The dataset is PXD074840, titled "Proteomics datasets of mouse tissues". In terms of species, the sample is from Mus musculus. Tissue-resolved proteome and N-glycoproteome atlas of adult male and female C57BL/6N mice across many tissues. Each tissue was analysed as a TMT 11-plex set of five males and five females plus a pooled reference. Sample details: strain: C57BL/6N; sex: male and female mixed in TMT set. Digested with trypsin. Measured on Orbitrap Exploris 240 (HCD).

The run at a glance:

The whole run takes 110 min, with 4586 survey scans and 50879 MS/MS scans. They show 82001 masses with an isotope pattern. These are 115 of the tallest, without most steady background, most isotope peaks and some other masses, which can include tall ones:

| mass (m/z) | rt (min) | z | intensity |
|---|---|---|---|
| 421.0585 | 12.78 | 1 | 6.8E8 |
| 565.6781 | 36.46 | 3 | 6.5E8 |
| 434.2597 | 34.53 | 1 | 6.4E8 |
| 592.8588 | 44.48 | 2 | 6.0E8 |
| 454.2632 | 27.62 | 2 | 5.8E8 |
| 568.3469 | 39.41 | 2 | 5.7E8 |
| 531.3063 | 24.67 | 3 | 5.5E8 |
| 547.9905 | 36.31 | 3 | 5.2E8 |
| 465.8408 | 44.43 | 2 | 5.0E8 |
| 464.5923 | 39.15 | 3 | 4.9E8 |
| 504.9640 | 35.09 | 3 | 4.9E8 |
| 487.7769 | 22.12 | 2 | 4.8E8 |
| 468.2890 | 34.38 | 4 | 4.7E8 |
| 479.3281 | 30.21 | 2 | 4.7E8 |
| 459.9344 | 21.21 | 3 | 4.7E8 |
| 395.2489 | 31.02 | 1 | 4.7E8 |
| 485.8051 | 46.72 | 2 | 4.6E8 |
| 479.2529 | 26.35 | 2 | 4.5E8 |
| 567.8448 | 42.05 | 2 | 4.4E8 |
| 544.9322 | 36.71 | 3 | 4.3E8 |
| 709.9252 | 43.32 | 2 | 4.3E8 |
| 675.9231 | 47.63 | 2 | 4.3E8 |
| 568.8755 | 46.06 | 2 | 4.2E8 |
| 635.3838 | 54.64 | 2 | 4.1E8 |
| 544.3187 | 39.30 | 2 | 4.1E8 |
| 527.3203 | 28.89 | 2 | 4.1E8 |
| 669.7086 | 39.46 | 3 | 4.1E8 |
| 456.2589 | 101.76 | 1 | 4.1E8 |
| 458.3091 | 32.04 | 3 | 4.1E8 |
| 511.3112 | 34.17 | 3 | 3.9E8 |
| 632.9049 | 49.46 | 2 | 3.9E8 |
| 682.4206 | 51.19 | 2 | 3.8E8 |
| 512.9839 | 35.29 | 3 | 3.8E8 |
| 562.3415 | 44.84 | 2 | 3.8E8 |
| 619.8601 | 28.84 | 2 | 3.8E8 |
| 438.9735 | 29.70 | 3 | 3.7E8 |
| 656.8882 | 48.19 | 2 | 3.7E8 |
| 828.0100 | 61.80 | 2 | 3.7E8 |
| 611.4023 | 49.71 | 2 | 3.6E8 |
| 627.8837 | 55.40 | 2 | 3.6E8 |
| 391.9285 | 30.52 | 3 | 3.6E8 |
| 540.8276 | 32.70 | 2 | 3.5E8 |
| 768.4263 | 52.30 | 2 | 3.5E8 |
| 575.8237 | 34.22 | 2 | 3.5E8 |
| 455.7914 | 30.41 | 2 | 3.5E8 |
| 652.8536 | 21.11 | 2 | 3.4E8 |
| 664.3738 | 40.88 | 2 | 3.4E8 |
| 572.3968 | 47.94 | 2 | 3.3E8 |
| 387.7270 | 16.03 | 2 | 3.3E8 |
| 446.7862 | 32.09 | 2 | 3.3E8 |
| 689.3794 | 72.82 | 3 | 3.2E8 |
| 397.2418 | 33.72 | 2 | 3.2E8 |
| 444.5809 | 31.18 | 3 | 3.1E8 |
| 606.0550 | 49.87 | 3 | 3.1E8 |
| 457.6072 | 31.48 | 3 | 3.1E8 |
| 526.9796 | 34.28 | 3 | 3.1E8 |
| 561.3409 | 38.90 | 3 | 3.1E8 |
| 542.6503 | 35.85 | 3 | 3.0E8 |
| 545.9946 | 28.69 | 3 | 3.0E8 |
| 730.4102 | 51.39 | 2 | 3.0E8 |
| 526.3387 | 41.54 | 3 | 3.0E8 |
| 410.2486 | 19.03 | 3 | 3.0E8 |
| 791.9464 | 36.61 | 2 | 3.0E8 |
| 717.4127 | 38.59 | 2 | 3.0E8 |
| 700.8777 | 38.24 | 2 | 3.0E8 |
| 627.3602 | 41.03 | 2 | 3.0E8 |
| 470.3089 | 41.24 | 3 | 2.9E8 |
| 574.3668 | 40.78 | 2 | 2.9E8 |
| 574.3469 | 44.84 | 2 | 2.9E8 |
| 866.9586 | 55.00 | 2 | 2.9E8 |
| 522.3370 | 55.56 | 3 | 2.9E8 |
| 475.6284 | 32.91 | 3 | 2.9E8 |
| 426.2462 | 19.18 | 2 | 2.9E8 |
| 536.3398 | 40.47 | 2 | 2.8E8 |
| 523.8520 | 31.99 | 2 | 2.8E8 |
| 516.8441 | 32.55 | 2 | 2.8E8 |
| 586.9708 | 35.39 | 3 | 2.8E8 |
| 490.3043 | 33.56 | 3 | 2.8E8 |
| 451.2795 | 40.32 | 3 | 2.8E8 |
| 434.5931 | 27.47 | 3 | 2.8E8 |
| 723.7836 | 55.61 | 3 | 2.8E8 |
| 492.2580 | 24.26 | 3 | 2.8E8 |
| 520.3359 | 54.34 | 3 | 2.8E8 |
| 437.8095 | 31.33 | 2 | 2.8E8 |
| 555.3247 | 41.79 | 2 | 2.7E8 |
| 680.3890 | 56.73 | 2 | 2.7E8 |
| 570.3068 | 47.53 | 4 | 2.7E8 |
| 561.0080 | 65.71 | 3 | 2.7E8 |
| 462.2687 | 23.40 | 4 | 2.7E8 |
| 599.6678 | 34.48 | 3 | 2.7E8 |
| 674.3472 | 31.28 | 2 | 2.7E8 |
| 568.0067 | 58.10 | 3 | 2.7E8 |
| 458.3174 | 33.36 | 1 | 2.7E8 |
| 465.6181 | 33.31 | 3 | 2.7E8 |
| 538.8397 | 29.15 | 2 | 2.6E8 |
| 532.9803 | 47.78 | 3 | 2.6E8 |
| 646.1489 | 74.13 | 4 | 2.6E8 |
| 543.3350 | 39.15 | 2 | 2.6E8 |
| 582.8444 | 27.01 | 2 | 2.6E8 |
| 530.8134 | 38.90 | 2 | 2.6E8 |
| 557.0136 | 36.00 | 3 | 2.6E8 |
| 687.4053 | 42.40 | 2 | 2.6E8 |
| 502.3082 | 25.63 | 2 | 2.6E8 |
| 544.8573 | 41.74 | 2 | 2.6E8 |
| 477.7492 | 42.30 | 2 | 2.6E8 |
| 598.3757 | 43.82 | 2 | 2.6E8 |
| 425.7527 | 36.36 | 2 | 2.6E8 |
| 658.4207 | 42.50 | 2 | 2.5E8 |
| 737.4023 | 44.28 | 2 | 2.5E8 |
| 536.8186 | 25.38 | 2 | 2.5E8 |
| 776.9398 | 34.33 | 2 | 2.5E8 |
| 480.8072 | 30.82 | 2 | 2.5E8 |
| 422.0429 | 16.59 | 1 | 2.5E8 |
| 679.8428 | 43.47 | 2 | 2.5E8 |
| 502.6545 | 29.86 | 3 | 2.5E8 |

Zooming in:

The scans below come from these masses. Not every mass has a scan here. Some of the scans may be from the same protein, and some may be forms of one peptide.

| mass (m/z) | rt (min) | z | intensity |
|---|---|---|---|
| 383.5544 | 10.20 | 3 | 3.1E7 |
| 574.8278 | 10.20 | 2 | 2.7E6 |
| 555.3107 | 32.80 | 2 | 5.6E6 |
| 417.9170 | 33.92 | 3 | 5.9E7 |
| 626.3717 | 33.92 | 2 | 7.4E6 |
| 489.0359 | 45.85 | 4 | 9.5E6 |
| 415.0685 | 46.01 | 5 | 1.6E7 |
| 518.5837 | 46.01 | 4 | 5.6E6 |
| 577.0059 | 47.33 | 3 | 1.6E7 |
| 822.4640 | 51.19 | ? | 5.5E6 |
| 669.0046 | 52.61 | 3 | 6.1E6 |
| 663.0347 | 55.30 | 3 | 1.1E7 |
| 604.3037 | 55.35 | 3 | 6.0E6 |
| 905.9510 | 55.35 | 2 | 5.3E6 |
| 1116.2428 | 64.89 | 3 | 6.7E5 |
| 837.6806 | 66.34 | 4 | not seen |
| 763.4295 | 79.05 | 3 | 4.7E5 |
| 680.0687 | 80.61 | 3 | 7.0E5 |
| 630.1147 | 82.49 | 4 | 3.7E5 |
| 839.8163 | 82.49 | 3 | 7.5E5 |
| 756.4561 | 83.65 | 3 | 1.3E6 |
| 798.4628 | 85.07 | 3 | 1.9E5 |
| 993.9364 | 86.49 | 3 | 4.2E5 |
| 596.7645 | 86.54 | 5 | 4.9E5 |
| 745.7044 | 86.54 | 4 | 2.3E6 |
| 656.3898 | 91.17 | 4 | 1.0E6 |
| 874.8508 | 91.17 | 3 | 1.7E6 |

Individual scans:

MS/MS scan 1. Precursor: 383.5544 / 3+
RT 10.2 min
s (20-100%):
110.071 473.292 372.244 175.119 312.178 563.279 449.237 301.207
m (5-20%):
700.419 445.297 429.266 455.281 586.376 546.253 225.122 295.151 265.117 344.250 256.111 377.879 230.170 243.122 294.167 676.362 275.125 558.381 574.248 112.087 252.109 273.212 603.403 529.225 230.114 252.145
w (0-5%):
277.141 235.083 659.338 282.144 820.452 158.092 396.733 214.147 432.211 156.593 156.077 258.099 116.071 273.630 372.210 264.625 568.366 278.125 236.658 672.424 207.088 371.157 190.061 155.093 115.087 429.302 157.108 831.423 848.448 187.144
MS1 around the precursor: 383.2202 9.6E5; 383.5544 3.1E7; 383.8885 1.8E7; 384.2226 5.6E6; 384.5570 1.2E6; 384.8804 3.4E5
Putative peptide: [TMT6plex]-AATINHHR (prob. 99%)
From: Long-chain fatty acid transport protein 2 (Slc27a2, O35488)
Matched peaks: 110.071 -> immonium H, 112.087 -> immonium R-NH3, 156.593 -> y2^2+, 157.108 -> y1-H2O, 158.092 -> y1-NH3, 175.119 -> y1, 225.122 -> y3^2+, 230.170 -> tag ion, 252.109 -> internal NH, 273.212 -> a1, 273.630 -> y4-NH3^2+, 275.125 -> internal HH, 282.144 -> y4^2+, 294.167 -> y2-H2O, 295.151 -> y2-NH3, 301.207 -> b1, 312.178 -> y2, 344.250 -> a2, 372.244 -> b2, 377.879 -> precursor-NH3^3+, 432.211 -> y3-NH3, 445.297 -> a3, 449.237 -> y3, 455.281 -> b3-H2O, 473.292 -> b3, 546.253 -> y4-NH3, 558.381 -> a4, 563.279 -> y4, 568.366 -> b4-H2O, 586.376 -> b4, 659.338 -> y5-NH3, 672.424 -> a5, 676.362 -> y5, 700.419 -> b5, 820.452 -> b6-NH3, 831.423 -> y7-NH3, 848.448 -> y7

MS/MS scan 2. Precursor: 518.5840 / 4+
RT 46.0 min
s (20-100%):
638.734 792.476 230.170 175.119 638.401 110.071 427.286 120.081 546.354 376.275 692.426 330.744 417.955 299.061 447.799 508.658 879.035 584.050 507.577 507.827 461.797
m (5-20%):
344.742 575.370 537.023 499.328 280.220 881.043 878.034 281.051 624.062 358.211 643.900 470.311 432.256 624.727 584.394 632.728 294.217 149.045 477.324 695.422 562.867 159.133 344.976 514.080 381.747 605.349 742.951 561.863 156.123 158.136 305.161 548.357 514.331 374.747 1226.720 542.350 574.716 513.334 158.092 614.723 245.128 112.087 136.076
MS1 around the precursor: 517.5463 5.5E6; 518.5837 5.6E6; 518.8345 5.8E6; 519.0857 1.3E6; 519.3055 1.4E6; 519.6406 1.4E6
Putative peptide: [TMT6plex]-K[TMT6plex]TPHK[TMT6plex]PFLLFR (prob. 99%)
From: Long-chain fatty acid transport protein 2 (Slc27a2, O35488)
Matched peaks: 110.071 -> immonium H, 112.087 -> immonium R-NH3, 120.081 -> immonium F, 158.092 -> y1-NH3, 175.119 -> y1, 230.170 -> tag ion, 294.217 -> b1^2+, 305.161 -> y2-NH3, 344.742 -> b2^2+, 358.211 -> internal PFL, 427.286 -> b5^3+, 461.797 -> b4^2+, 508.658 -> b7^3+, 514.080 -> precursor-H2O^4+, 514.331 -> precursor-NH3^4+, 546.354 -> b8^3+, 548.357 -> y4, 575.370 -> y7^2+, 584.050 -> b9^3+, 643.900 -> y8^2+, 692.426 -> y9^2+, 695.422 -> y5, 742.951 -> y10^2+, 792.476 -> y6

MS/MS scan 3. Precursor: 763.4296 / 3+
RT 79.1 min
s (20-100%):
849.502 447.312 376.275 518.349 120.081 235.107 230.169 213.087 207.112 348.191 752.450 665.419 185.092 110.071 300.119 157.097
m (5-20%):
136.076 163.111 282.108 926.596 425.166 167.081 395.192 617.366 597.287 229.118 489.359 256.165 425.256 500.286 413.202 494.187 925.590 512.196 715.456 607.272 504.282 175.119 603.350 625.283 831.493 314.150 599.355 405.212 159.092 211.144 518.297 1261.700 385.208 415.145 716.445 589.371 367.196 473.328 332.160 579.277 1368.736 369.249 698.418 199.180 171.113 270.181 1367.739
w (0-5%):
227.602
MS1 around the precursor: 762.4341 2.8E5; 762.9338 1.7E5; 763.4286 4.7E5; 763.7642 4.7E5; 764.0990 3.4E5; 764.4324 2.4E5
Putative peptide: SFLIGVVVPDPDSLPSFAAK[TMT6plex] (prob. 99%)
From: Long-chain-fatty-acid--CoA ligase 5 (Acsl5, Q8JZR0)
Matched peaks: 120.081 -> immonium F, 157.097 -> internal GV, 167.081 -> internal PS-H2O, 171.113 -> internal IG, 185.092 -> internal PS, 207.112 -> a2, 211.144 -> internal LP, 213.087 -> internal PD, 230.169 -> tag ion, 235.107 -> b2, 256.165 -> internal GVV, 270.181 -> internal IGV, 282.108 -> internal PDS-H2O, 300.119 -> internal PDS, 314.150 -> internal PSF-H2O, 332.160 -> internal PSF, 348.191 -> b3, 369.249 -> internal IGVV, 376.275 -> y1, 385.208 -> internal SLPS, 413.202 -> internal PDSL, 415.145 -> internal DPDS, 425.166 -> internal PDPD, 425.256 -> y6^2+, 447.312 -> y2, 500.286 -> b5-H2O, 512.196 -> internal PDPDS, 518.297 -> b5, 518.349 -> y3, 589.371 -> a6, 597.287 -> internal PDSLPS, 599.355 -> b6-H2O, 617.366 -> b6, 625.283 -> internal PDPDSL, 665.419 -> y4, 698.418 -> b7-H2O, 752.450 -> y5, 831.493 -> y6-H2O, 849.502 -> y6, 1261.700 -> y10

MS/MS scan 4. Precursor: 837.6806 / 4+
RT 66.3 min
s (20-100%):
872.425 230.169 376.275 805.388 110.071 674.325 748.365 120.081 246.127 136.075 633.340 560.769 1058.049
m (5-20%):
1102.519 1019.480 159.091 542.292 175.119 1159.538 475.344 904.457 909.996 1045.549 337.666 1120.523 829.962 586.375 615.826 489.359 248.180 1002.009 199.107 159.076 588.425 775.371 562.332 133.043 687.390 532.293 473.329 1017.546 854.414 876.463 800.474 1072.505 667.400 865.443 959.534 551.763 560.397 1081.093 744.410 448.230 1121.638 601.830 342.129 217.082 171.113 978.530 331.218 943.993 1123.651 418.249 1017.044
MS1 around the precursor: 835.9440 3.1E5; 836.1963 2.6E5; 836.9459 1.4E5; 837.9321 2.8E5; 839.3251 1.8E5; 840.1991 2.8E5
Putative peptide: [TMT6plex]-TSNTN[Deamidated]GVDTILDK[TMT6plex]VDGVSAEPTPESWR (prob. 99%)
From: Long-chain fatty acid transport protein 2 (Slc27a2, O35488)
Matched peaks: 159.076 -> internal SA, 159.091 -> immonium W, 171.113 -> internal PT-CO, 175.119 -> y1, 199.107 -> internal PT, 217.082 -> internal TN[Deamidated], 230.169 -> tag ion, 331.218 -> b1, 337.666 -> y5^2+, 418.249 -> b2, 448.230 -> y3, 532.293 -> b3, 586.375 -> internal LDK[TMT6plex], 633.340 -> b4, 674.325 -> y5, 687.390 -> internal DK[TMT6plex]VD, 748.365 -> b5, 775.371 -> y6, 805.388 -> b6, 854.414 -> y7-H2O, 872.425 -> y7, 876.463 -> a7, 904.457 -> b7, 909.996 -> b13^2+, 943.993 -> y15^2+, 959.534 -> b14^2+, 1017.044 -> b15^2+, 1017.546 -> b15^2+ isotope, 1019.480 -> b8, 1045.549 -> b16^2+, 1058.049 -> y17^2+, 1072.505 -> y9, 1102.519 -> b9-H2O, 1120.523 -> b9, 1159.538 -> y10

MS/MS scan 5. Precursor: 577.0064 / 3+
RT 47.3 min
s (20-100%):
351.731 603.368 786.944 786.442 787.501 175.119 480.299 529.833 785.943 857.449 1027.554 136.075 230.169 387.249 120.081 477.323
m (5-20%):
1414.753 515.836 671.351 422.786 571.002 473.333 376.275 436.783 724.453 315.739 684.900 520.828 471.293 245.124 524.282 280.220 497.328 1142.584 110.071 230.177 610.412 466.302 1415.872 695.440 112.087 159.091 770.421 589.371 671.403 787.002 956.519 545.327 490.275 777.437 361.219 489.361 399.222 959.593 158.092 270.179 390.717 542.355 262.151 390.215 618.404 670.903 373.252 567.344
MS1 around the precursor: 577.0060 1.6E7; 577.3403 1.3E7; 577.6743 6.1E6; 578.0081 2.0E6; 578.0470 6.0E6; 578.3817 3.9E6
Putative peptide: [TMT6plex]-K[TMT6plex]DAVSVFYVSR (prob. 99%)
From: Long-chain fatty acid transport protein 2 (Slc27a2, O35488)
Matched peaks: 112.087 -> immonium R-NH3, 120.081 -> immonium F, 136.075 -> immonium Y, 158.092 -> y1-NH3, 175.119 -> y1, 230.169 -> tag ion, 245.124 -> y2-NH3, 262.151 -> y2, 351.731 -> b2^2+, 361.219 -> y3, 387.249 -> b3^2+, 436.783 -> b4^2+, 471.293 -> b5-H2O^2+, 480.299 -> b5^2+, 520.828 -> b6-H2O^2+, 524.282 -> y4, 529.833 -> b6^2+, 571.002 -> precursor-H2O^3+, 603.368 -> b7^2+, 671.351 -> y5, 684.900 -> b8^2+, 770.421 -> y6, 857.449 -> y7, 956.519 -> y8, 959.593 -> b5, 1027.554 -> y9, 1142.584 -> y10

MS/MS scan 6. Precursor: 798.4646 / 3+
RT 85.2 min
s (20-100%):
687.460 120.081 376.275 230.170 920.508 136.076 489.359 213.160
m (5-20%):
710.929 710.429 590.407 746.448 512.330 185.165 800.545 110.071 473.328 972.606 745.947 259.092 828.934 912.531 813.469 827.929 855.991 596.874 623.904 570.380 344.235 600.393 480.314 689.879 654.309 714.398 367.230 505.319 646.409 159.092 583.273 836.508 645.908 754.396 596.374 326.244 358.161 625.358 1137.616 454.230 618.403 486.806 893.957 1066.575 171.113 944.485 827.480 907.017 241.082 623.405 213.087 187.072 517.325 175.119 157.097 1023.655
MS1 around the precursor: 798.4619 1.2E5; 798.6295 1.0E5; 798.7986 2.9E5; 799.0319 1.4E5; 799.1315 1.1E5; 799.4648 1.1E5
Putative peptide: VLLASPDLQEAVEEVLPTLK[TMT6plex] (prob. 99%)
From: Long-chain fatty acid transport protein 2 (Slc27a2, O35488)
Matched peaks: 185.165 -> a2, 213.160 -> b2, 230.170 -> tag ion, 326.244 -> b3, 344.235 -> y4^2+, 358.161 -> internal VEE, 376.275 -> y1, 454.230 -> internal PDLQ, 489.359 -> y2, 583.273 -> internal PDLQE, 590.407 -> y3, 654.309 -> internal PDLQEA, 687.460 -> y4, 800.545 -> y5, 907.017 -> y14^2+, 920.508 -> b9-NH3, 1066.575 -> b10, 1137.616 -> b11

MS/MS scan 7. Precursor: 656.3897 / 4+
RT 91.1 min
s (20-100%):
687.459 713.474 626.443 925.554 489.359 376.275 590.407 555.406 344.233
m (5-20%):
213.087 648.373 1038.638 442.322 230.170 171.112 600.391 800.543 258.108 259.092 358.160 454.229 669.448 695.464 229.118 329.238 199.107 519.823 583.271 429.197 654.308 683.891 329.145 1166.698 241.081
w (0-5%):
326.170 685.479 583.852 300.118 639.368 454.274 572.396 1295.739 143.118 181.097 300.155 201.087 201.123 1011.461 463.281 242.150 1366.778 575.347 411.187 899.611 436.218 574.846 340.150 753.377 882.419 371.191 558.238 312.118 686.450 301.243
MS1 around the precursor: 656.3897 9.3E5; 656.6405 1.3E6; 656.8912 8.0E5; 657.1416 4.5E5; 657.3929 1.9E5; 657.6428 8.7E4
Against scan 6, this peptide measures about 229.16 Da heavier. Shared peaks include that scan's y1, y2, y3, y4, y4^2+ and y5. Shifted by that mass: that scan's b2 to 442.322, b3 to 555.406, b10 to 1295.739, b11 to 1366.778.
Putative peptide: [TMT6plex]-VLLASPDLQEAVEEVLPTLK[TMT6plex] (prob. 99%)
From: Long-chain fatty acid transport protein 2 (Slc27a2, O35488)
Matched peaks: 143.118 -> internal AV-CO, 171.112 -> internal AV, 181.097 -> internal PT-H2O, 199.107 -> internal PT, 201.087 -> internal EA, 201.123 -> internal DL-CO, 213.087 -> internal PD, 229.118 -> internal DL, 230.170 -> tag ion, 241.081 -> internal EE-H2O, 242.150 -> internal LQ, 258.108 -> internal QE, 259.092 -> internal EE, 300.118 -> internal SPD, 300.155 -> internal EAV, 301.243 -> a1, 326.170 -> internal PDL, 329.145 -> internal QEA, 329.238 -> b1, 340.150 -> internal VEE-H2O, 344.233 -> y4^2+, 358.160 -> internal VEE, 371.191 -> internal LQE, 376.275 -> y1, 429.197 -> internal EAVE, 442.322 -> b2, 454.229 -> internal PDLQ, 489.359 -> y2, 555.406 -> b3, 572.396 -> y3-H2O, 583.271 -> internal PDLQE, 590.407 -> y3, 626.443 -> b4, 654.308 -> internal PDLQEA, 669.448 -> y4-H2O, 685.479 -> a5, 687.459 -> y4, 695.464 -> b5-H2O, 713.474 -> b5, 800.543 -> y5, 899.611 -> y6, 925.554 -> b7, 1038.638 -> b8, 1166.698 -> b9, 1295.739 -> b10, 1366.778 -> b11

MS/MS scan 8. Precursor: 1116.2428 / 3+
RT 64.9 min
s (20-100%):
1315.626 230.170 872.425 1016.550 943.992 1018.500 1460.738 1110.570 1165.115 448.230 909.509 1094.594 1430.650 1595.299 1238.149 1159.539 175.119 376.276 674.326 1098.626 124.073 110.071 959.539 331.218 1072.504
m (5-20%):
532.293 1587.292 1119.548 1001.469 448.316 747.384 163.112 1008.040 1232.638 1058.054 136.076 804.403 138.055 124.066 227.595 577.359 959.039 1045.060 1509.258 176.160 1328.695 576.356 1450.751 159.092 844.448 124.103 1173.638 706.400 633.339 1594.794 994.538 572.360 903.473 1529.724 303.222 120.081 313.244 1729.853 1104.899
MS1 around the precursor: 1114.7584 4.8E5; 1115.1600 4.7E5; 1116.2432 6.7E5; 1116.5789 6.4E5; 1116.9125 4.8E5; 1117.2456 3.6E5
Relative to scan 4, the neutral mass is about 0.99 Da lighter. The peaks in common include scan 4's y1, y3, y5, y7, y9, y10, y15^2+ and y17^2+. Shifted by that mass: scan 4's b5 to 747.384, b6 to 804.403, b7 to 903.473, b8 to 1018.500, b9 to 1119.548.
Putative peptide: [TMT6plex]-TSNTNGVDTILDK[TMT6plex]VDGVSAEPTPESWR (prob. 99%)
From: Long-chain fatty acid transport protein 2 (Slc27a2, O35488)
Matched peaks: 159.092 -> immonium W, 175.119 -> y1, 230.170 -> tag ion, 303.222 -> a1, 331.218 -> b1, 448.230 -> y3, 532.293 -> b3, 572.360 -> internal DK[TMT6plex]V, 633.339 -> b4, 674.326 -> y5, 747.384 -> b5, 804.403 -> b6, 872.425 -> y7, 903.473 -> b7, 909.509 -> b13^2+, 943.992 -> y15^2+, 959.039 -> b14^2+, 959.539 -> b14^2+ isotope, 1001.469 -> y8, 1008.040 -> b15-NH3^2+, 1016.550 -> b15^2+, 1018.500 -> b8, 1045.060 -> b16^2+, 1058.054 -> y17^2+, 1072.504 -> y9, 1094.594 -> b17^2+, 1110.570 -> precursor-NH3^3+, 1119.548 -> b9, 1159.539 -> y10, 1165.115 -> y19^2+, 1173.638 -> b19^2+, 1232.638 -> b10, 1238.149 -> b20^2+, 1315.626 -> y12, 1328.695 -> b11-NH3, 1430.650 -> y13, 1460.738 -> b12, 1529.724 -> y14

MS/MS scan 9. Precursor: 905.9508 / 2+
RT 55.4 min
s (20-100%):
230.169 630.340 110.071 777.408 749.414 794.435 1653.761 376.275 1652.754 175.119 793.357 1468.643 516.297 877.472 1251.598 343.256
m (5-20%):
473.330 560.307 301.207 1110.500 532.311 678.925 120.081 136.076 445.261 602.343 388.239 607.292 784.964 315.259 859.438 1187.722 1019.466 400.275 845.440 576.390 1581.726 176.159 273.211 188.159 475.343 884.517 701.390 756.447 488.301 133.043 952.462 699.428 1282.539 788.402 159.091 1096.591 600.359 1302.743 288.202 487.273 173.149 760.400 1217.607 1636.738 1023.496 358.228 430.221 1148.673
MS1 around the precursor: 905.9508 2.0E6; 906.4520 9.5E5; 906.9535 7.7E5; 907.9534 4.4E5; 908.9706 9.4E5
Putative peptide: [TMT6plex]-LGC[Carbamidomethyl]PMAC[Carbamidomethyl]LNYNIR (prob. 99%)
From: Long-chain fatty acid transport protein 2 (Slc27a2, O35488)
Matched peaks: 133.043 -> immonium C(cam), 136.076 -> immonium Y, 175.119 -> y1, 230.169 -> tag ion, 288.202 -> y2, 315.259 -> a1, 343.256 -> b1, 400.275 -> b2, 532.311 -> a3, 560.307 -> b3, 760.400 -> a5, 788.402 -> b5, 859.438 -> b6, 952.462 -> y7, 1019.466 -> b7, 1023.496 -> y8, 1251.598 -> y10, 1468.643 -> y12

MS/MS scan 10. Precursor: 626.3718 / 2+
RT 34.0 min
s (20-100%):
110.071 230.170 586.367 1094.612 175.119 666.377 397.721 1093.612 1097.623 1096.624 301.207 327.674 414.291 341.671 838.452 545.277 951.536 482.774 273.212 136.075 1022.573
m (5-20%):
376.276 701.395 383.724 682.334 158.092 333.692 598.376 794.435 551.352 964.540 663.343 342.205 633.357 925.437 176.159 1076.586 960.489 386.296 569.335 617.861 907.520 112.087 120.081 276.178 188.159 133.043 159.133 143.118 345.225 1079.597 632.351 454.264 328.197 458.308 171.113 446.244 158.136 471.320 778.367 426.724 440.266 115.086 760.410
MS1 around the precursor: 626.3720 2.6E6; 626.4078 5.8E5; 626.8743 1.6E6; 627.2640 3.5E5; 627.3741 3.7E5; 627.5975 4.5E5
Putative peptide: [TMT6plex]-ALHDQLGLR (prob. 99%)
From: Long-chain fatty acid transport protein 2 (Slc27a2, O35488)
Matched peaks: 110.071 -> immonium H, 112.087 -> immonium R-NH3, 143.118 -> internal LG-CO, 158.092 -> y1-NH3, 171.113 -> internal LG, 175.119 -> y1, 230.170 -> tag ion, 273.212 -> a1, 301.207 -> b1, 328.197 -> y3-NH3, 333.692 -> b4^2+, 345.225 -> y3, 386.296 -> a2, 397.721 -> b5^2+, 414.291 -> b2, 454.264 -> b6^2+, 458.308 -> y4, 482.774 -> b7^2+, 551.352 -> b3, 569.335 -> y5-NH3, 586.367 -> y5, 617.861 -> precursor-NH3^2+, 666.377 -> b4, 701.395 -> y6, 794.435 -> b5, 838.452 -> y7, 907.520 -> b6, 951.536 -> y8, 964.540 -> b7

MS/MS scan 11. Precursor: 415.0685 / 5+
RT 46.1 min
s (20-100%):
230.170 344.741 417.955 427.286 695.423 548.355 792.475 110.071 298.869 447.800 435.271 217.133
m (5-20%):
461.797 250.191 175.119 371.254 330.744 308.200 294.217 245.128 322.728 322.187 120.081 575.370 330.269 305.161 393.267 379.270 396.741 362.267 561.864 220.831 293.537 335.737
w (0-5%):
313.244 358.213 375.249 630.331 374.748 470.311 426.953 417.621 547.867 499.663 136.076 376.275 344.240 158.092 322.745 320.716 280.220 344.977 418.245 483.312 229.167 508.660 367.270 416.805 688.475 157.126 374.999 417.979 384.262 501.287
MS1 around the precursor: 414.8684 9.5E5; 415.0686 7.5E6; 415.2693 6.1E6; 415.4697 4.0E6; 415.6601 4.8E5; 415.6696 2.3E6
The same neutral mass as scan 2, at another charge and at about the same time. Recurring here: that scan's b4^2+, b5^3+, b7^3+, y1, y4, y5, y6 and y7^2+.
Putative peptide: [TMT6plex]-K[TMT6plex]TPHK[TMT6plex]PFLLFR (prob. 99%)
From: Long-chain fatty acid transport protein 2 (Slc27a2, O35488)
Matched peaks: 110.071 -> immonium H, 120.081 -> immonium F, 158.092 -> y1-NH3, 175.119 -> y1, 217.133 -> internal PF-CO, 230.170 -> tag ion, 245.128 -> internal PF, 294.217 -> b1^2+, 305.161 -> y2-NH3, 308.200 -> b4^3+, 322.187 -> y2, 335.737 -> b2-H2O^2+, 344.741 -> b2^2+, 358.213 -> internal PFL, 384.262 -> b3-H2O^2+, 393.267 -> b3^2+, 396.741 -> y6^2+, 418.245 -> y3-NH3, 427.286 -> b5^3+, 435.271 -> y3, 461.797 -> b4^2+, 508.660 -> b7^3+, 548.355 -> y4, 575.370 -> y7^2+, 688.475 -> b2, 695.423 -> y5, 792.475 -> y6

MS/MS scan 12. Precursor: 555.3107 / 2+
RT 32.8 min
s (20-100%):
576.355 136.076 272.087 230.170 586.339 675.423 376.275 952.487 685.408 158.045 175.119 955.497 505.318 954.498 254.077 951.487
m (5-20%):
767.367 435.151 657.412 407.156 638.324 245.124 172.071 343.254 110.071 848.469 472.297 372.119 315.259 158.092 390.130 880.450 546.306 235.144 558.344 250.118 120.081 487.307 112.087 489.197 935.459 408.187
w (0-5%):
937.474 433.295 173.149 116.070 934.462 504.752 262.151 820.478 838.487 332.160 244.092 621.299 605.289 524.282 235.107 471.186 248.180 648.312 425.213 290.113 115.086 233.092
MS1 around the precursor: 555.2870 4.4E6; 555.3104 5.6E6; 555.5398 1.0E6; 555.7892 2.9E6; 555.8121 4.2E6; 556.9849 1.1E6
Putative peptide: [TMT6plex]-IENVYSR (prob. 99%)
From: Long-chain-fatty-acid--CoA ligase 5 (Acsl5, Q8JZR0)
Matched peaks: 112.087 -> immonium R-NH3, 136.076 -> immonium Y, 158.092 -> y1-NH3, 175.119 -> y1, 230.170 -> tag ion, 245.124 -> y2-NH3, 262.151 -> y2, 315.259 -> a1, 343.254 -> b1, 408.187 -> y3-NH3, 425.213 -> y3, 472.297 -> b2, 524.282 -> y4, 546.306 -> precursor-H2O^2+, 558.344 -> a3, 586.339 -> b3, 621.299 -> y5-NH3, 638.324 -> y5, 657.412 -> a4, 685.408 -> b4, 767.367 -> y6, 820.478 -> a5, 848.469 -> b5

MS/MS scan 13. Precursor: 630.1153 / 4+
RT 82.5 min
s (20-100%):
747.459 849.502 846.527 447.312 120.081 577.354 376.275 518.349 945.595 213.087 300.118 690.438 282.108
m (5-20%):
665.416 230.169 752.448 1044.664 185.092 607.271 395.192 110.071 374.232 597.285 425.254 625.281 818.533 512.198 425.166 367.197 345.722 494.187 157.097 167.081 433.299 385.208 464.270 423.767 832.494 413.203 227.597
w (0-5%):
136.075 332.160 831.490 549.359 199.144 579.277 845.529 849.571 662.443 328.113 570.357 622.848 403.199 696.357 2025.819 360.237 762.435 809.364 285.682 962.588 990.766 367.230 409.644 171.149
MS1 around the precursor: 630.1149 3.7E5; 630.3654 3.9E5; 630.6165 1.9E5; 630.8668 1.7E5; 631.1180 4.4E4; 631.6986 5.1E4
Compared with scan 3, the neutral mass is about 229.17 Da heavier. Shared peaks include that scan's y1, y2, y3, y4, y5, y6 and y6^2+. Shifted by that mass: that scan's b2 to 464.270, b3 to 577.354, b5 to 747.459, b6 to 846.527.
Putative peptide: [TMT6plex]-SFLIGVVVPDPDSLPSFAAK[TMT6plex] (prob. 99%)
From: Long-chain-fatty-acid--CoA ligase 5 (Acsl5, Q8JZR0)
Matched peaks: 120.081 -> immonium F, 157.097 -> internal GV, 167.081 -> internal PS-H2O, 171.149 -> internal VV-CO, 185.092 -> internal PS, 199.144 -> internal VV, 213.087 -> internal PD, 230.169 -> tag ion, 282.108 -> internal PDS-H2O, 300.118 -> internal PDS, 328.113 -> internal DPD, 332.160 -> internal PSF, 376.275 -> y1, 385.208 -> internal SLPS, 403.199 -> internal PSFA, 413.203 -> internal PDSL, 425.166 -> internal PDPD, 425.254 -> y6^2+, 447.312 -> y2, 464.270 -> b2, 512.198 -> internal PDPDS, 518.349 -> y3, 549.359 -> a3, 577.354 -> b3, 597.285 -> internal PDSLPS, 625.281 -> internal PDPDSL, 662.443 -> a4, 665.416 -> y4, 690.438 -> b4, 747.459 -> b5, 752.448 -> y5, 818.533 -> a6, 831.490 -> y6-H2O, 846.527 -> b6, 849.502 -> y6, 945.595 -> b7, 962.588 -> y7, 1044.664 -> b8

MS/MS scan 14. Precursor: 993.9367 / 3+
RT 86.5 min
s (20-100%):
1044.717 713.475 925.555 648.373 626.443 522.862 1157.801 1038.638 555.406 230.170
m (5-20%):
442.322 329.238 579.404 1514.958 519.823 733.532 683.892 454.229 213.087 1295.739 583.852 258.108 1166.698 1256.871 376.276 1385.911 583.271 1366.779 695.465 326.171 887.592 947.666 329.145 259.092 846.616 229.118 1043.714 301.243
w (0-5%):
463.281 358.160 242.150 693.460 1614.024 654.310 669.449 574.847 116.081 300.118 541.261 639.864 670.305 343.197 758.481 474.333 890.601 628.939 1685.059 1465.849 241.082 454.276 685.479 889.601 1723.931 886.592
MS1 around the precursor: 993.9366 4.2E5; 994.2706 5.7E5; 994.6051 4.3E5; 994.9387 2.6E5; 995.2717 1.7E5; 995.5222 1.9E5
Against scan 7, this peptide measures about 357.26 Da heavier. Shared peaks include scan 7's b4, b5, b7, b8, b9, b10, b11 and y1. Moved by the same mass, divided by the ion's charge: scan 7's y2 to 846.616 (y3 here), y3 to 947.666 (y4 here), y4 to 1044.717 (y5 here), y4^2+ to 522.862 (y5^2+ here), y5 to 1157.801 (y6 here).
Putative peptide: [TMT6plex]-VLLASPDLQEAVEEVLPTLK[TMT6plex]K[TMT6plex] (prob. 99%)
From: Long-chain fatty acid transport protein 2 (Slc27a2, O35488)
Matched peaks: 213.087 -> internal PD, 229.118 -> internal DL, 230.170 -> tag ion, 241.082 -> internal EE-H2O, 242.150 -> internal LQ, 258.108 -> internal QE, 259.092 -> internal EE, 300.118 -> internal SPD, 301.243 -> a1, 326.171 -> internal PDL, 329.145 -> internal QEA, 329.238 -> b1, 358.160 -> internal VEE, 376.276 -> y1, 442.322 -> b2, 454.229 -> internal PDLQ, 474.333 -> y4^2+, 522.862 -> y5^2+, 555.406 -> b3, 579.404 -> y6^2+, 583.271 -> internal PDLQE, 626.443 -> b4, 628.939 -> y7^2+, 654.310 -> internal PDLQEA, 669.449 -> internal PTLK[TMT6plex], 685.479 -> a5, 693.460 -> y8^2+, 695.465 -> b5-H2O, 713.475 -> b5, 733.532 -> y2, 846.616 -> y3, 925.555 -> b7, 947.666 -> y4, 1038.638 -> b8, 1044.717 -> y5, 1157.801 -> y6, 1166.698 -> b9, 1256.871 -> y7, 1295.739 -> b10, 1366.779 -> b11, 1385.911 -> y8, 1465.849 -> b12, 1514.958 -> y9, 1614.024 -> y10, 1685.059 -> y11, 1723.931 -> b14

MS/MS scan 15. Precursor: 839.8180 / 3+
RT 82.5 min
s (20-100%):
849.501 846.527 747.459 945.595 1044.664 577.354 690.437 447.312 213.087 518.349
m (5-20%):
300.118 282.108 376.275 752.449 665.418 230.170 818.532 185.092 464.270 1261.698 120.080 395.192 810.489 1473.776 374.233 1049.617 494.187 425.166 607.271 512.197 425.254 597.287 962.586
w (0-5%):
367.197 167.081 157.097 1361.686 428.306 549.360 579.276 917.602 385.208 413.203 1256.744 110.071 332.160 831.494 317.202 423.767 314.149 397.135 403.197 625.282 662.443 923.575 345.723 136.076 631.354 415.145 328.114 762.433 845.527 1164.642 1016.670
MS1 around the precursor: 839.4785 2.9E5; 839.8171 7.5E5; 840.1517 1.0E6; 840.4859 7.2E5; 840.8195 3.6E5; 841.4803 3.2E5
Same neutral mass as scan 13, at another charge and at about the same time. The peaks in common include that scan's y1, y2, y3, y4, y5, y6, y6^2+ and y7.
Putative peptide: [TMT6plex]-SFLIGVVVPDPDSLPSFAAK[TMT6plex] (prob. 99%)
From: Long-chain-fatty-acid--CoA ligase 5 (Acsl5, Q8JZR0)
Matched peaks: 120.080 -> immonium F, 157.097 -> internal GV, 167.081 -> internal PS-H2O, 185.092 -> internal PS, 213.087 -> internal PD, 230.170 -> tag ion, 282.108 -> internal PDS-H2O, 300.118 -> internal PDS, 314.149 -> internal PSF-H2O, 317.202 -> b1, 328.114 -> internal DPD, 332.160 -> internal PSF, 376.275 -> y1, 385.208 -> internal SLPS, 403.197 -> internal PSFA, 413.203 -> internal PDSL, 415.145 -> internal DPDS, 425.166 -> internal PDPD, 425.254 -> y6^2+, 447.312 -> y2, 464.270 -> b2, 512.197 -> internal PDPDS, 518.349 -> y3, 549.360 -> a3, 577.354 -> b3, 597.287 -> internal PDSLPS, 625.282 -> internal PDPDSL, 631.354 -> y10^2+, 662.443 -> a4, 665.418 -> y4, 690.437 -> b4, 747.459 -> b5, 752.449 -> y5, 818.532 -> a6, 831.494 -> y6-H2O, 846.527 -> b6, 849.501 -> y6, 917.602 -> a7, 945.595 -> b7, 962.586 -> y7, 1016.670 -> a8, 1044.664 -> b8, 1049.617 -> y8, 1164.642 -> y9, 1256.744 -> b10, 1261.698 -> y10, 1473.776 -> y12

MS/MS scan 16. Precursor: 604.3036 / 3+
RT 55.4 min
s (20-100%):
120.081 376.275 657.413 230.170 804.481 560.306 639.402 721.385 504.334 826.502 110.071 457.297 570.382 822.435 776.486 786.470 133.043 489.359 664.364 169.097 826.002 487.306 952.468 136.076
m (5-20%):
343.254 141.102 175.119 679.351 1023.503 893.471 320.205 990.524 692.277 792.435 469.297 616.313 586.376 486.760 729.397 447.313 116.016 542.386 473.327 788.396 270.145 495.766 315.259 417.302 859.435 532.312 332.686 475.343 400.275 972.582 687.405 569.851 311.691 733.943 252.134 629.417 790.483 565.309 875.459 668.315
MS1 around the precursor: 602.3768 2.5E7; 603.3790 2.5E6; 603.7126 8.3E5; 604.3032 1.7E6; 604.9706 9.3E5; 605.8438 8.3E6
Same neutral mass as scan 9, in a different charge state and at about the same time. Recurring here: scan 9's b1, b2, b3, b5, b6, y1, y7 and y8.
Putative peptide: [TMT6plex]-LGC[Carbamidomethyl]PMAC[Carbamidomethyl]LNYNIR (prob. 99%)
From: Long-chain fatty acid transport protein 2 (Slc27a2, O35488)
Matched peaks: 133.043 -> immonium C(cam), 136.076 -> immonium Y, 175.119 -> y1, 230.170 -> tag ion, 315.259 -> a1, 343.254 -> b1, 400.275 -> b2, 532.312 -> a3, 560.306 -> b3, 565.309 -> y4, 679.351 -> y5, 788.396 -> b5, 792.435 -> y6, 859.435 -> b6, 952.468 -> y7, 1023.503 -> y8

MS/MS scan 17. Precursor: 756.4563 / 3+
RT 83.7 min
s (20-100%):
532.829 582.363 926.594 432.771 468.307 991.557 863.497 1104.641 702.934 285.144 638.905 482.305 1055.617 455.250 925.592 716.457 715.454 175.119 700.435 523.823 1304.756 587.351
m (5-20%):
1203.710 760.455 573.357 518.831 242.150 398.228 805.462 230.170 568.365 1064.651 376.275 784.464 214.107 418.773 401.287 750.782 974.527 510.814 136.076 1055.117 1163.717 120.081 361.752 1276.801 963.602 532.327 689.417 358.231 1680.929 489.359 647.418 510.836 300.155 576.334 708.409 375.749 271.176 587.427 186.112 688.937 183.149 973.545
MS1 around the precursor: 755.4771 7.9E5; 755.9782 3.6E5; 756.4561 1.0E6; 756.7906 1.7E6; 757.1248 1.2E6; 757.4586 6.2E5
Putative peptide: [TMT6plex]-K[TMT6plex]YNVTVIQYIGELLR (prob. 99%)
From: Long-chain fatty acid transport protein 2 (Slc27a2, O35488)
Matched peaks: 136.076 -> immonium Y, 175.119 -> y1, 230.170 -> tag ion, 242.150 -> internal IQ, 271.176 -> y2-NH3, 300.155 -> internal IGE, 375.749 -> b2^2+, 401.287 -> y3, 432.771 -> b3^2+, 482.305 -> b4^2+, 523.823 -> b5-H2O^2+, 532.829 -> b5^2+, 573.357 -> b6-H2O^2+, 582.363 -> b6^2+, 587.351 -> y5, 587.427 -> b1, 638.905 -> b7^2+, 700.435 -> y6, 702.934 -> b8^2+, 750.782 -> precursor-NH3^3+, 784.464 -> b9^2+, 863.497 -> y7, 963.602 -> b4, 973.545 -> y8-H2O, 974.527 -> y8-NH3, 991.557 -> y8, 1064.651 -> b5, 1104.641 -> y9, 1163.717 -> b6, 1203.710 -> y10, 1276.801 -> b7, 1304.756 -> y11, 1680.929 -> y14

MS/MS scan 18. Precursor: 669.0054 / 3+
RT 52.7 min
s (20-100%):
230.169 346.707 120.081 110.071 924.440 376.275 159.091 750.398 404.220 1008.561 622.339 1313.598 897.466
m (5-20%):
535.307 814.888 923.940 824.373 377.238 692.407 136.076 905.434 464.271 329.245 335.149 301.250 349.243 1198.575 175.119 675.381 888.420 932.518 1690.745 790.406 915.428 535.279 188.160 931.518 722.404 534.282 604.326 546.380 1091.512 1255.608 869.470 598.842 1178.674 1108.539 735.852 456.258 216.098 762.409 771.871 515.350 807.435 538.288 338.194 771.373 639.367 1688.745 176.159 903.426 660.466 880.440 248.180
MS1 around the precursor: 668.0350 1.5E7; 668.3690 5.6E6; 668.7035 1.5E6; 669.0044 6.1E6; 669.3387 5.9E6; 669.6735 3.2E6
Putative peptide: [TMT6plex]-FSASQFWDDC[Carbamidomethyl]RK[TMT6plex] (prob. 99%)
From: Long-chain fatty acid transport protein 2 (Slc27a2, O35488)
Matched peaks: 120.081 -> immonium F, 159.091 -> immonium W, 216.098 -> internal SQ, 230.169 -> tag ion, 338.194 -> y3-NH3^2+, 346.707 -> y3^2+, 349.243 -> a1, 376.275 -> y1, 377.238 -> b1, 404.220 -> y4^2+, 464.271 -> b2, 515.350 -> y2-NH3, 535.307 -> b3, 604.326 -> b4-H2O, 622.339 -> b4, 675.381 -> y3-NH3, 692.407 -> y3, 722.404 -> a5, 735.852 -> y9^2+, 750.398 -> b5, 771.373 -> y10^2+, 771.871 -> y10^2+ isotope, 790.406 -> y4-NH3, 807.435 -> y4, 814.888 -> y11^2+, 869.470 -> a6, 880.440 -> b6-NH3, 897.466 -> b6, 905.434 -> y5-NH3, 1091.512 -> y6-NH3, 1108.539 -> y6, 1198.575 -> b8, 1255.608 -> y7, 1313.598 -> b9

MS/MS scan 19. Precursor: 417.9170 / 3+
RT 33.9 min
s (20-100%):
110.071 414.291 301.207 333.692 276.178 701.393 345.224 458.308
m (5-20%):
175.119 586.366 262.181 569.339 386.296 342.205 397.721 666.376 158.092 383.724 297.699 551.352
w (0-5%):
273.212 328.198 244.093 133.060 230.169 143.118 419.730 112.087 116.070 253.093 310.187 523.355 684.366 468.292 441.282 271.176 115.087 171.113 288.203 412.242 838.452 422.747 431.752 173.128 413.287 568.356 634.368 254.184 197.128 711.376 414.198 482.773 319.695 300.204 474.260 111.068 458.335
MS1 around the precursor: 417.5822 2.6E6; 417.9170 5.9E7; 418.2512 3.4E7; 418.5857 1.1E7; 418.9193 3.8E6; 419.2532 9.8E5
Same neutral mass as scan 10, at another charge and at about the same time. Recurring here: scan 10's b5^2+, b7^2+, y1, y3, y4, y5, y6 and y7.
Putative peptide: [TMT6plex]-ALHDQLGLR (prob. 99%)
From: Long-chain fatty acid transport protein 2 (Slc27a2, O35488)
Matched peaks: 110.071 -> immonium H, 112.087 -> immonium R-NH3, 143.118 -> internal LG-CO, 158.092 -> y1-NH3, 171.113 -> internal LG, 175.119 -> y1, 230.169 -> tag ion, 244.093 -> internal DQ, 253.093 -> internal HD, 271.176 -> y2-NH3, 273.212 -> a1, 276.178 -> b3^2+, 288.203 -> y2, 301.207 -> b1, 328.198 -> y3-NH3, 333.692 -> b4^2+, 345.224 -> y3, 386.296 -> a2, 397.721 -> b5^2+, 412.242 -> precursor-NH3^3+, 414.198 -> internal DQLG, 414.291 -> b2, 419.730 -> y7^2+, 441.282 -> y4-NH3, 458.308 -> y4, 474.260 -> b7-NH3^2+, 482.773 -> b7^2+, 523.355 -> a3, 551.352 -> b3, 569.339 -> y5-NH3, 586.366 -> y5, 666.376 -> b4, 684.366 -> y6-NH3, 701.393 -> y6, 838.452 -> y7

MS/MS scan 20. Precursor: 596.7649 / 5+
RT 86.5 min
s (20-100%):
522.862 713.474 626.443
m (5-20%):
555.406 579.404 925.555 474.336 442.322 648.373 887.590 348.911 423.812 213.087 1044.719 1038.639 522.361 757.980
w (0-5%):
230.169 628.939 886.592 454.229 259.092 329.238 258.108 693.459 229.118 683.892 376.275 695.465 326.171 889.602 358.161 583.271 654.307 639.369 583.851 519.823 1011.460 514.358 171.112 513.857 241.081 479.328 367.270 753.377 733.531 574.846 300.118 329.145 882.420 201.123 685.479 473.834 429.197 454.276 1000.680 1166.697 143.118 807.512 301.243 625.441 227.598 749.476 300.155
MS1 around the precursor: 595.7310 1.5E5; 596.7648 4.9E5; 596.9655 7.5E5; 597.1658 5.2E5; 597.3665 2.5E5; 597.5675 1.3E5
The same neutral mass as scan 14, in a different charge state and at about the same time. Shared peaks include that scan's y1, y2, y4^2+, y5, y5^2+, y6^2+, y7^2+ and y8^2+.
Putative peptide: [TMT6plex]-VLLASPDLQEAVEEVLPTLK[TMT6plex]K[TMT6plex] (prob. 99%)
From: Long-chain fatty acid transport protein 2 (Slc27a2, O35488)
Matched peaks: 143.118 -> internal AV-CO, 171.112 -> internal AV, 201.123 -> internal DL-CO, 213.087 -> internal PD, 229.118 -> internal DL, 230.169 -> tag ion, 241.081 -> internal EE-H2O, 258.108 -> internal QE, 259.092 -> internal EE, 300.118 -> internal SPD, 300.155 -> internal EAV, 301.243 -> a1, 326.171 -> internal PDL, 329.145 -> internal QEA, 329.238 -> b1, 348.911 -> y5^3+, 358.161 -> internal VEE, 367.270 -> y2^2+, 376.275 -> y1, 423.812 -> y3^2+, 429.197 -> internal EAVE, 442.322 -> b2, 454.229 -> internal PDLQ, 474.336 -> y4^2+, 513.857 -> y5-H2O^2+, 514.358 -> y5-H2O^2+ isotope, 522.862 -> y5^2+, 555.406 -> b3, 579.404 -> y6^2+, 583.271 -> internal PDLQE, 626.443 -> b4, 628.939 -> y7^2+, 654.307 -> internal PDLQEA, 685.479 -> a5, 693.459 -> y8^2+, 695.465 -> b5-H2O, 713.474 -> b5, 733.531 -> y2, 757.980 -> y9^2+, 807.512 -> y10^2+, 925.555 -> b7, 1038.639 -> b8, 1044.719 -> y5, 1166.697 -> b9

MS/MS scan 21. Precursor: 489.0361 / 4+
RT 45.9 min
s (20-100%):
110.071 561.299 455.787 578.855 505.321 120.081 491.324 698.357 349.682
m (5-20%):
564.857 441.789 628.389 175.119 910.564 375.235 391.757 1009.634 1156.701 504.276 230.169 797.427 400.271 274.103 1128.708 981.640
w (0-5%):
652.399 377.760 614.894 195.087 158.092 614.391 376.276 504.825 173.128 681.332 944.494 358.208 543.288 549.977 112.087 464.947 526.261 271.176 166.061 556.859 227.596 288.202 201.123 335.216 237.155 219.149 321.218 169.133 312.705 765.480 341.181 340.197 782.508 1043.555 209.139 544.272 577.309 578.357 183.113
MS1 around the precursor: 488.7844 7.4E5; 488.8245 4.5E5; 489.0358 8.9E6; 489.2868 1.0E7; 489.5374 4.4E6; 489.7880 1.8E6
Putative peptide: [TMT6plex]-SRPVLQVFVHGESLR (prob. 99%)
From: Long-chain-fatty-acid--CoA ligase 5 (Acsl5, Q8JZR0)
Matched peaks: 110.071 -> immonium H, 112.087 -> immonium R-NH3, 120.081 -> immonium F, 158.092 -> y1-NH3, 173.128 -> internal SL-CO, 175.119 -> y1, 183.113 -> internal SL-H2O, 195.087 -> internal HG, 201.123 -> internal SL, 230.169 -> tag ion, 237.155 -> b2^2+, 271.176 -> y2-NH3, 274.103 -> internal GES, 288.202 -> y2, 335.216 -> b4^2+, 349.682 -> y6^2+, 358.208 -> y3-NH3, 375.235 -> y3, 391.757 -> b5^2+, 455.787 -> b6^2+, 464.947 -> b10^3+, 504.276 -> y4, 505.321 -> b7^2+, 543.288 -> y5-H2O, 544.272 -> y5-NH3, 561.299 -> y5, 577.309 -> y10-H2O^2+, 578.855 -> b8^2+, 628.389 -> b9^2+, 652.399 -> b4-NH3, 681.332 -> y6-NH3, 698.357 -> y6, 765.480 -> b5-NH3, 782.508 -> b5, 797.427 -> y7, 910.564 -> b6, 944.494 -> y8, 981.640 -> a7, 1009.634 -> b7, 1043.555 -> y9, 1128.708 -> a8, 1156.701 -> b8

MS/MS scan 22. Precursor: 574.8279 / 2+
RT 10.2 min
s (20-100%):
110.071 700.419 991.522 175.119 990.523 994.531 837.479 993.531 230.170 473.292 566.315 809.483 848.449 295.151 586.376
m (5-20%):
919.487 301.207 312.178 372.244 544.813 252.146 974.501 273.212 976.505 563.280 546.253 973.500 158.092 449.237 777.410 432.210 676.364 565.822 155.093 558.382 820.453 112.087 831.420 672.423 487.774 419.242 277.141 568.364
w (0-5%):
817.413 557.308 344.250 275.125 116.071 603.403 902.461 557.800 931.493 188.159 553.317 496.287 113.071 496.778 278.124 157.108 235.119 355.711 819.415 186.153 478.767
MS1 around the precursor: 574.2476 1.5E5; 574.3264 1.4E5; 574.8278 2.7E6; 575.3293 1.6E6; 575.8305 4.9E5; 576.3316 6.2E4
The same neutral mass as scan 1, in a different charge state and at about the same time. The peaks in common include that scan's b4, b5, y1, y2, y3, y4, y5 and y7.
Putative peptide: [TMT6plex]-AATINHHR (prob. 99%)
From: Long-chain fatty acid transport protein 2 (Slc27a2, O35488)
Matched peaks: 110.071 -> immonium H, 112.087 -> immonium R-NH3, 157.108 -> y1-H2O, 158.092 -> y1-NH3, 175.119 -> y1, 230.170 -> tag ion, 273.212 -> a1, 275.125 -> internal HH, 295.151 -> y2-NH3, 301.207 -> b1, 312.178 -> y2, 344.250 -> a2, 372.244 -> b2, 419.242 -> b6^2+, 432.210 -> y3-NH3, 449.237 -> y3, 473.292 -> b3, 478.767 -> b7-H2O^2+, 487.774 -> b7^2+, 546.253 -> y4-NH3, 558.382 -> a4, 563.280 -> y4, 565.822 -> precursor-H2O^2+, 566.315 -> precursor-NH3^2+, 568.364 -> b4-H2O, 586.376 -> b4, 672.423 -> a5, 676.364 -> y5, 700.419 -> b5, 777.410 -> y6, 809.483 -> a6, 820.453 -> b6-NH3, 831.420 -> y7-NH3, 837.479 -> b6, 848.449 -> y7

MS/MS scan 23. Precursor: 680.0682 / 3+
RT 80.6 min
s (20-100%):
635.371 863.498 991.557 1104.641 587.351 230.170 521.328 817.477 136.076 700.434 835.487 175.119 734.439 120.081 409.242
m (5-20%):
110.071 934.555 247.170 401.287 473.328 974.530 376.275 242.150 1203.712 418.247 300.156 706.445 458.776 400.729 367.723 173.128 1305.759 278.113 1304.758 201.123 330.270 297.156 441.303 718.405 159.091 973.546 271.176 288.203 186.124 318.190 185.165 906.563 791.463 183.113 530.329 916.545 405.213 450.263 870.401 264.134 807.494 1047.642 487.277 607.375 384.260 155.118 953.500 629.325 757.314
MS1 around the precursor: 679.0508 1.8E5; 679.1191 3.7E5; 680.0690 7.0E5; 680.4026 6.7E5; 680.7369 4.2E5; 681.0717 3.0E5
Against scan 17, this peptide measures about 229.16 Da lighter. Shared peaks include scan 17's y3, y5, y6, y7, y8, y9, y10 and y11. Moved by the same mass, divided by the ion's charge: that scan's b3^2+ to 318.190, b4 to 734.439, b4^2+ to 367.723, b5 to 835.487, b5^2+ to 418.247.
Putative peptide: K[TMT6plex]YNVTVIQYIGELLR (prob. 98%)
From: Long-chain fatty acid transport protein 2 (Slc27a2, O35488)
Matched peaks: 136.076 -> immonium Y, 173.128 -> internal VT-CO, 175.119 -> y1, 183.113 -> internal VT-H2O, 201.123 -> internal VT, 230.170 -> tag ion, 242.150 -> internal IQ, 271.176 -> y2-NH3, 278.113 -> internal YN, 288.203 -> y2, 300.156 -> internal IGE, 318.190 -> b3^2+, 330.270 -> a1, 367.723 -> b4^2+, 384.260 -> y3-NH3, 401.287 -> y3, 405.213 -> internal IQY, 409.242 -> b5-H2O^2+, 418.247 -> b5^2+, 458.776 -> b6-H2O^2+, 487.277 -> y8-H2O^2+, 521.328 -> b2, 530.329 -> y4, 587.351 -> y5, 607.375 -> a3, 635.371 -> b3, 700.434 -> y6, 706.445 -> a4, 734.439 -> b4, 807.494 -> a5, 817.477 -> b5-H2O, 835.487 -> b5, 863.498 -> y7, 906.563 -> a6, 916.545 -> b6-H2O, 934.555 -> b6, 973.546 -> y8-H2O, 974.530 -> y8-NH3, 991.557 -> y8, 1047.642 -> b7, 1104.641 -> y9, 1203.712 -> y10, 1304.758 -> y11, 1305.759 -> y11 isotope

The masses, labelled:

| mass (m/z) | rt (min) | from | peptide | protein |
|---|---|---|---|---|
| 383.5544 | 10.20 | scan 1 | [TMT6plex]-AATINHHR | Slc27a2 |
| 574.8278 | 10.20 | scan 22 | [TMT6plex]-AATINHHR | Slc27a2 |
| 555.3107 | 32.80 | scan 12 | [TMT6plex]-IENVYSR | Acsl5 |
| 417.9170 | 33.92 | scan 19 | [TMT6plex]-ALHDQLGLR | Slc27a2 |
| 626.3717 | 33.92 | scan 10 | [TMT6plex]-ALHDQLGLR | Slc27a2 |
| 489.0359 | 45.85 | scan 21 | [TMT6plex]-SRPVLQVFVHGESLR | Acsl5 |
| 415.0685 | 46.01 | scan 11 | [TMT6plex]-K[TMT6plex]TPHK[TMT6plex]PFLLFR | Slc27a2 |
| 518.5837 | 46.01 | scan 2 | [TMT6plex]-K[TMT6plex]TPHK[TMT6plex]PFLLFR | Slc27a2 |
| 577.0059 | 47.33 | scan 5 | [TMT6plex]-K[TMT6plex]DAVSVFYVSR | Slc27a2 |
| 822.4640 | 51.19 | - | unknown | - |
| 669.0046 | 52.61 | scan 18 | [TMT6plex]-FSASQFWDDC[Carbamidomethyl]RK[TMT6plex] | Slc27a2 |
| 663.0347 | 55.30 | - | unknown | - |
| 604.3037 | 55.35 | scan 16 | [TMT6plex]-LGC[Carbamidomethyl]PMAC[Carbamidomethyl]LNYNIR | Slc27a2 |
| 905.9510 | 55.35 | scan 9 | [TMT6plex]-LGC[Carbamidomethyl]PMAC[Carbamidomethyl]LNYNIR | Slc27a2 |
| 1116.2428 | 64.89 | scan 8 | [TMT6plex]-TSNTNGVDTILDK[TMT6plex]VDGVSAEPTPESWR | Slc27a2 |
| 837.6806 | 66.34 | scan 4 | [TMT6plex]-TSNTN[Deamidated]GVDTILDK[TMT6plex]VDGVSAEPTPESWR | Slc27a2 |
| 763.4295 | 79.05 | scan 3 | SFLIGVVVPDPDSLPSFAAK[TMT6plex] | Acsl5 |
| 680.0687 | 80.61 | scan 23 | K[TMT6plex]YNVTVIQYIGELLR | Slc27a2 |
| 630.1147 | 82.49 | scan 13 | [TMT6plex]-SFLIGVVVPDPDSLPSFAAK[TMT6plex] | Acsl5 |
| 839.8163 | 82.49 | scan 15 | [TMT6plex]-SFLIGVVVPDPDSLPSFAAK[TMT6plex] | Acsl5 |
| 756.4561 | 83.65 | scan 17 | [TMT6plex]-K[TMT6plex]YNVTVIQYIGELLR | Slc27a2 |
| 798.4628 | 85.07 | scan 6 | VLLASPDLQEAVEEVLPTLK[TMT6plex] | Slc27a2 |
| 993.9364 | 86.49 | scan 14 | [TMT6plex]-VLLASPDLQEAVEEVLPTLK[TMT6plex]K[TMT6plex] | Slc27a2 |
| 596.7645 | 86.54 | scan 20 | [TMT6plex]-VLLASPDLQEAVEEVLPTLK[TMT6plex]K[TMT6plex] | Slc27a2 |
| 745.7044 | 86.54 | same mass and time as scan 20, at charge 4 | [TMT6plex]-VLLASPDLQEAVEEVLPTLK[TMT6plex]K[TMT6plex] | Slc27a2 |
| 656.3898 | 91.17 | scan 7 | [TMT6plex]-VLLASPDLQEAVEEVLPTLK[TMT6plex] | Slc27a2 |
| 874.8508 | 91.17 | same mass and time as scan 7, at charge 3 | [TMT6plex]-VLLASPDLQEAVEEVLPTLK[TMT6plex] | Slc27a2 |

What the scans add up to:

- Scans 1, 2, 4, 5, 6, 7, 8, 9, 10, 11, 14, 16, 17, 18, 19, 20, 22 and 23: 10 peptides of Long-chain fatty acid transport protein 2 (Slc27a2, O35488). These scans cover residues 65-75, 94-102, 127-139, 154-211, 234-241 and 292-317 of its 620 residues.
- Scans 3, 12, 13, 15 and 21: 3 peptides of Long-chain-fatty-acid--CoA ligase 5 (Acsl5, Q8JZR0). These scans cover residues 558-599 of its 683 residues.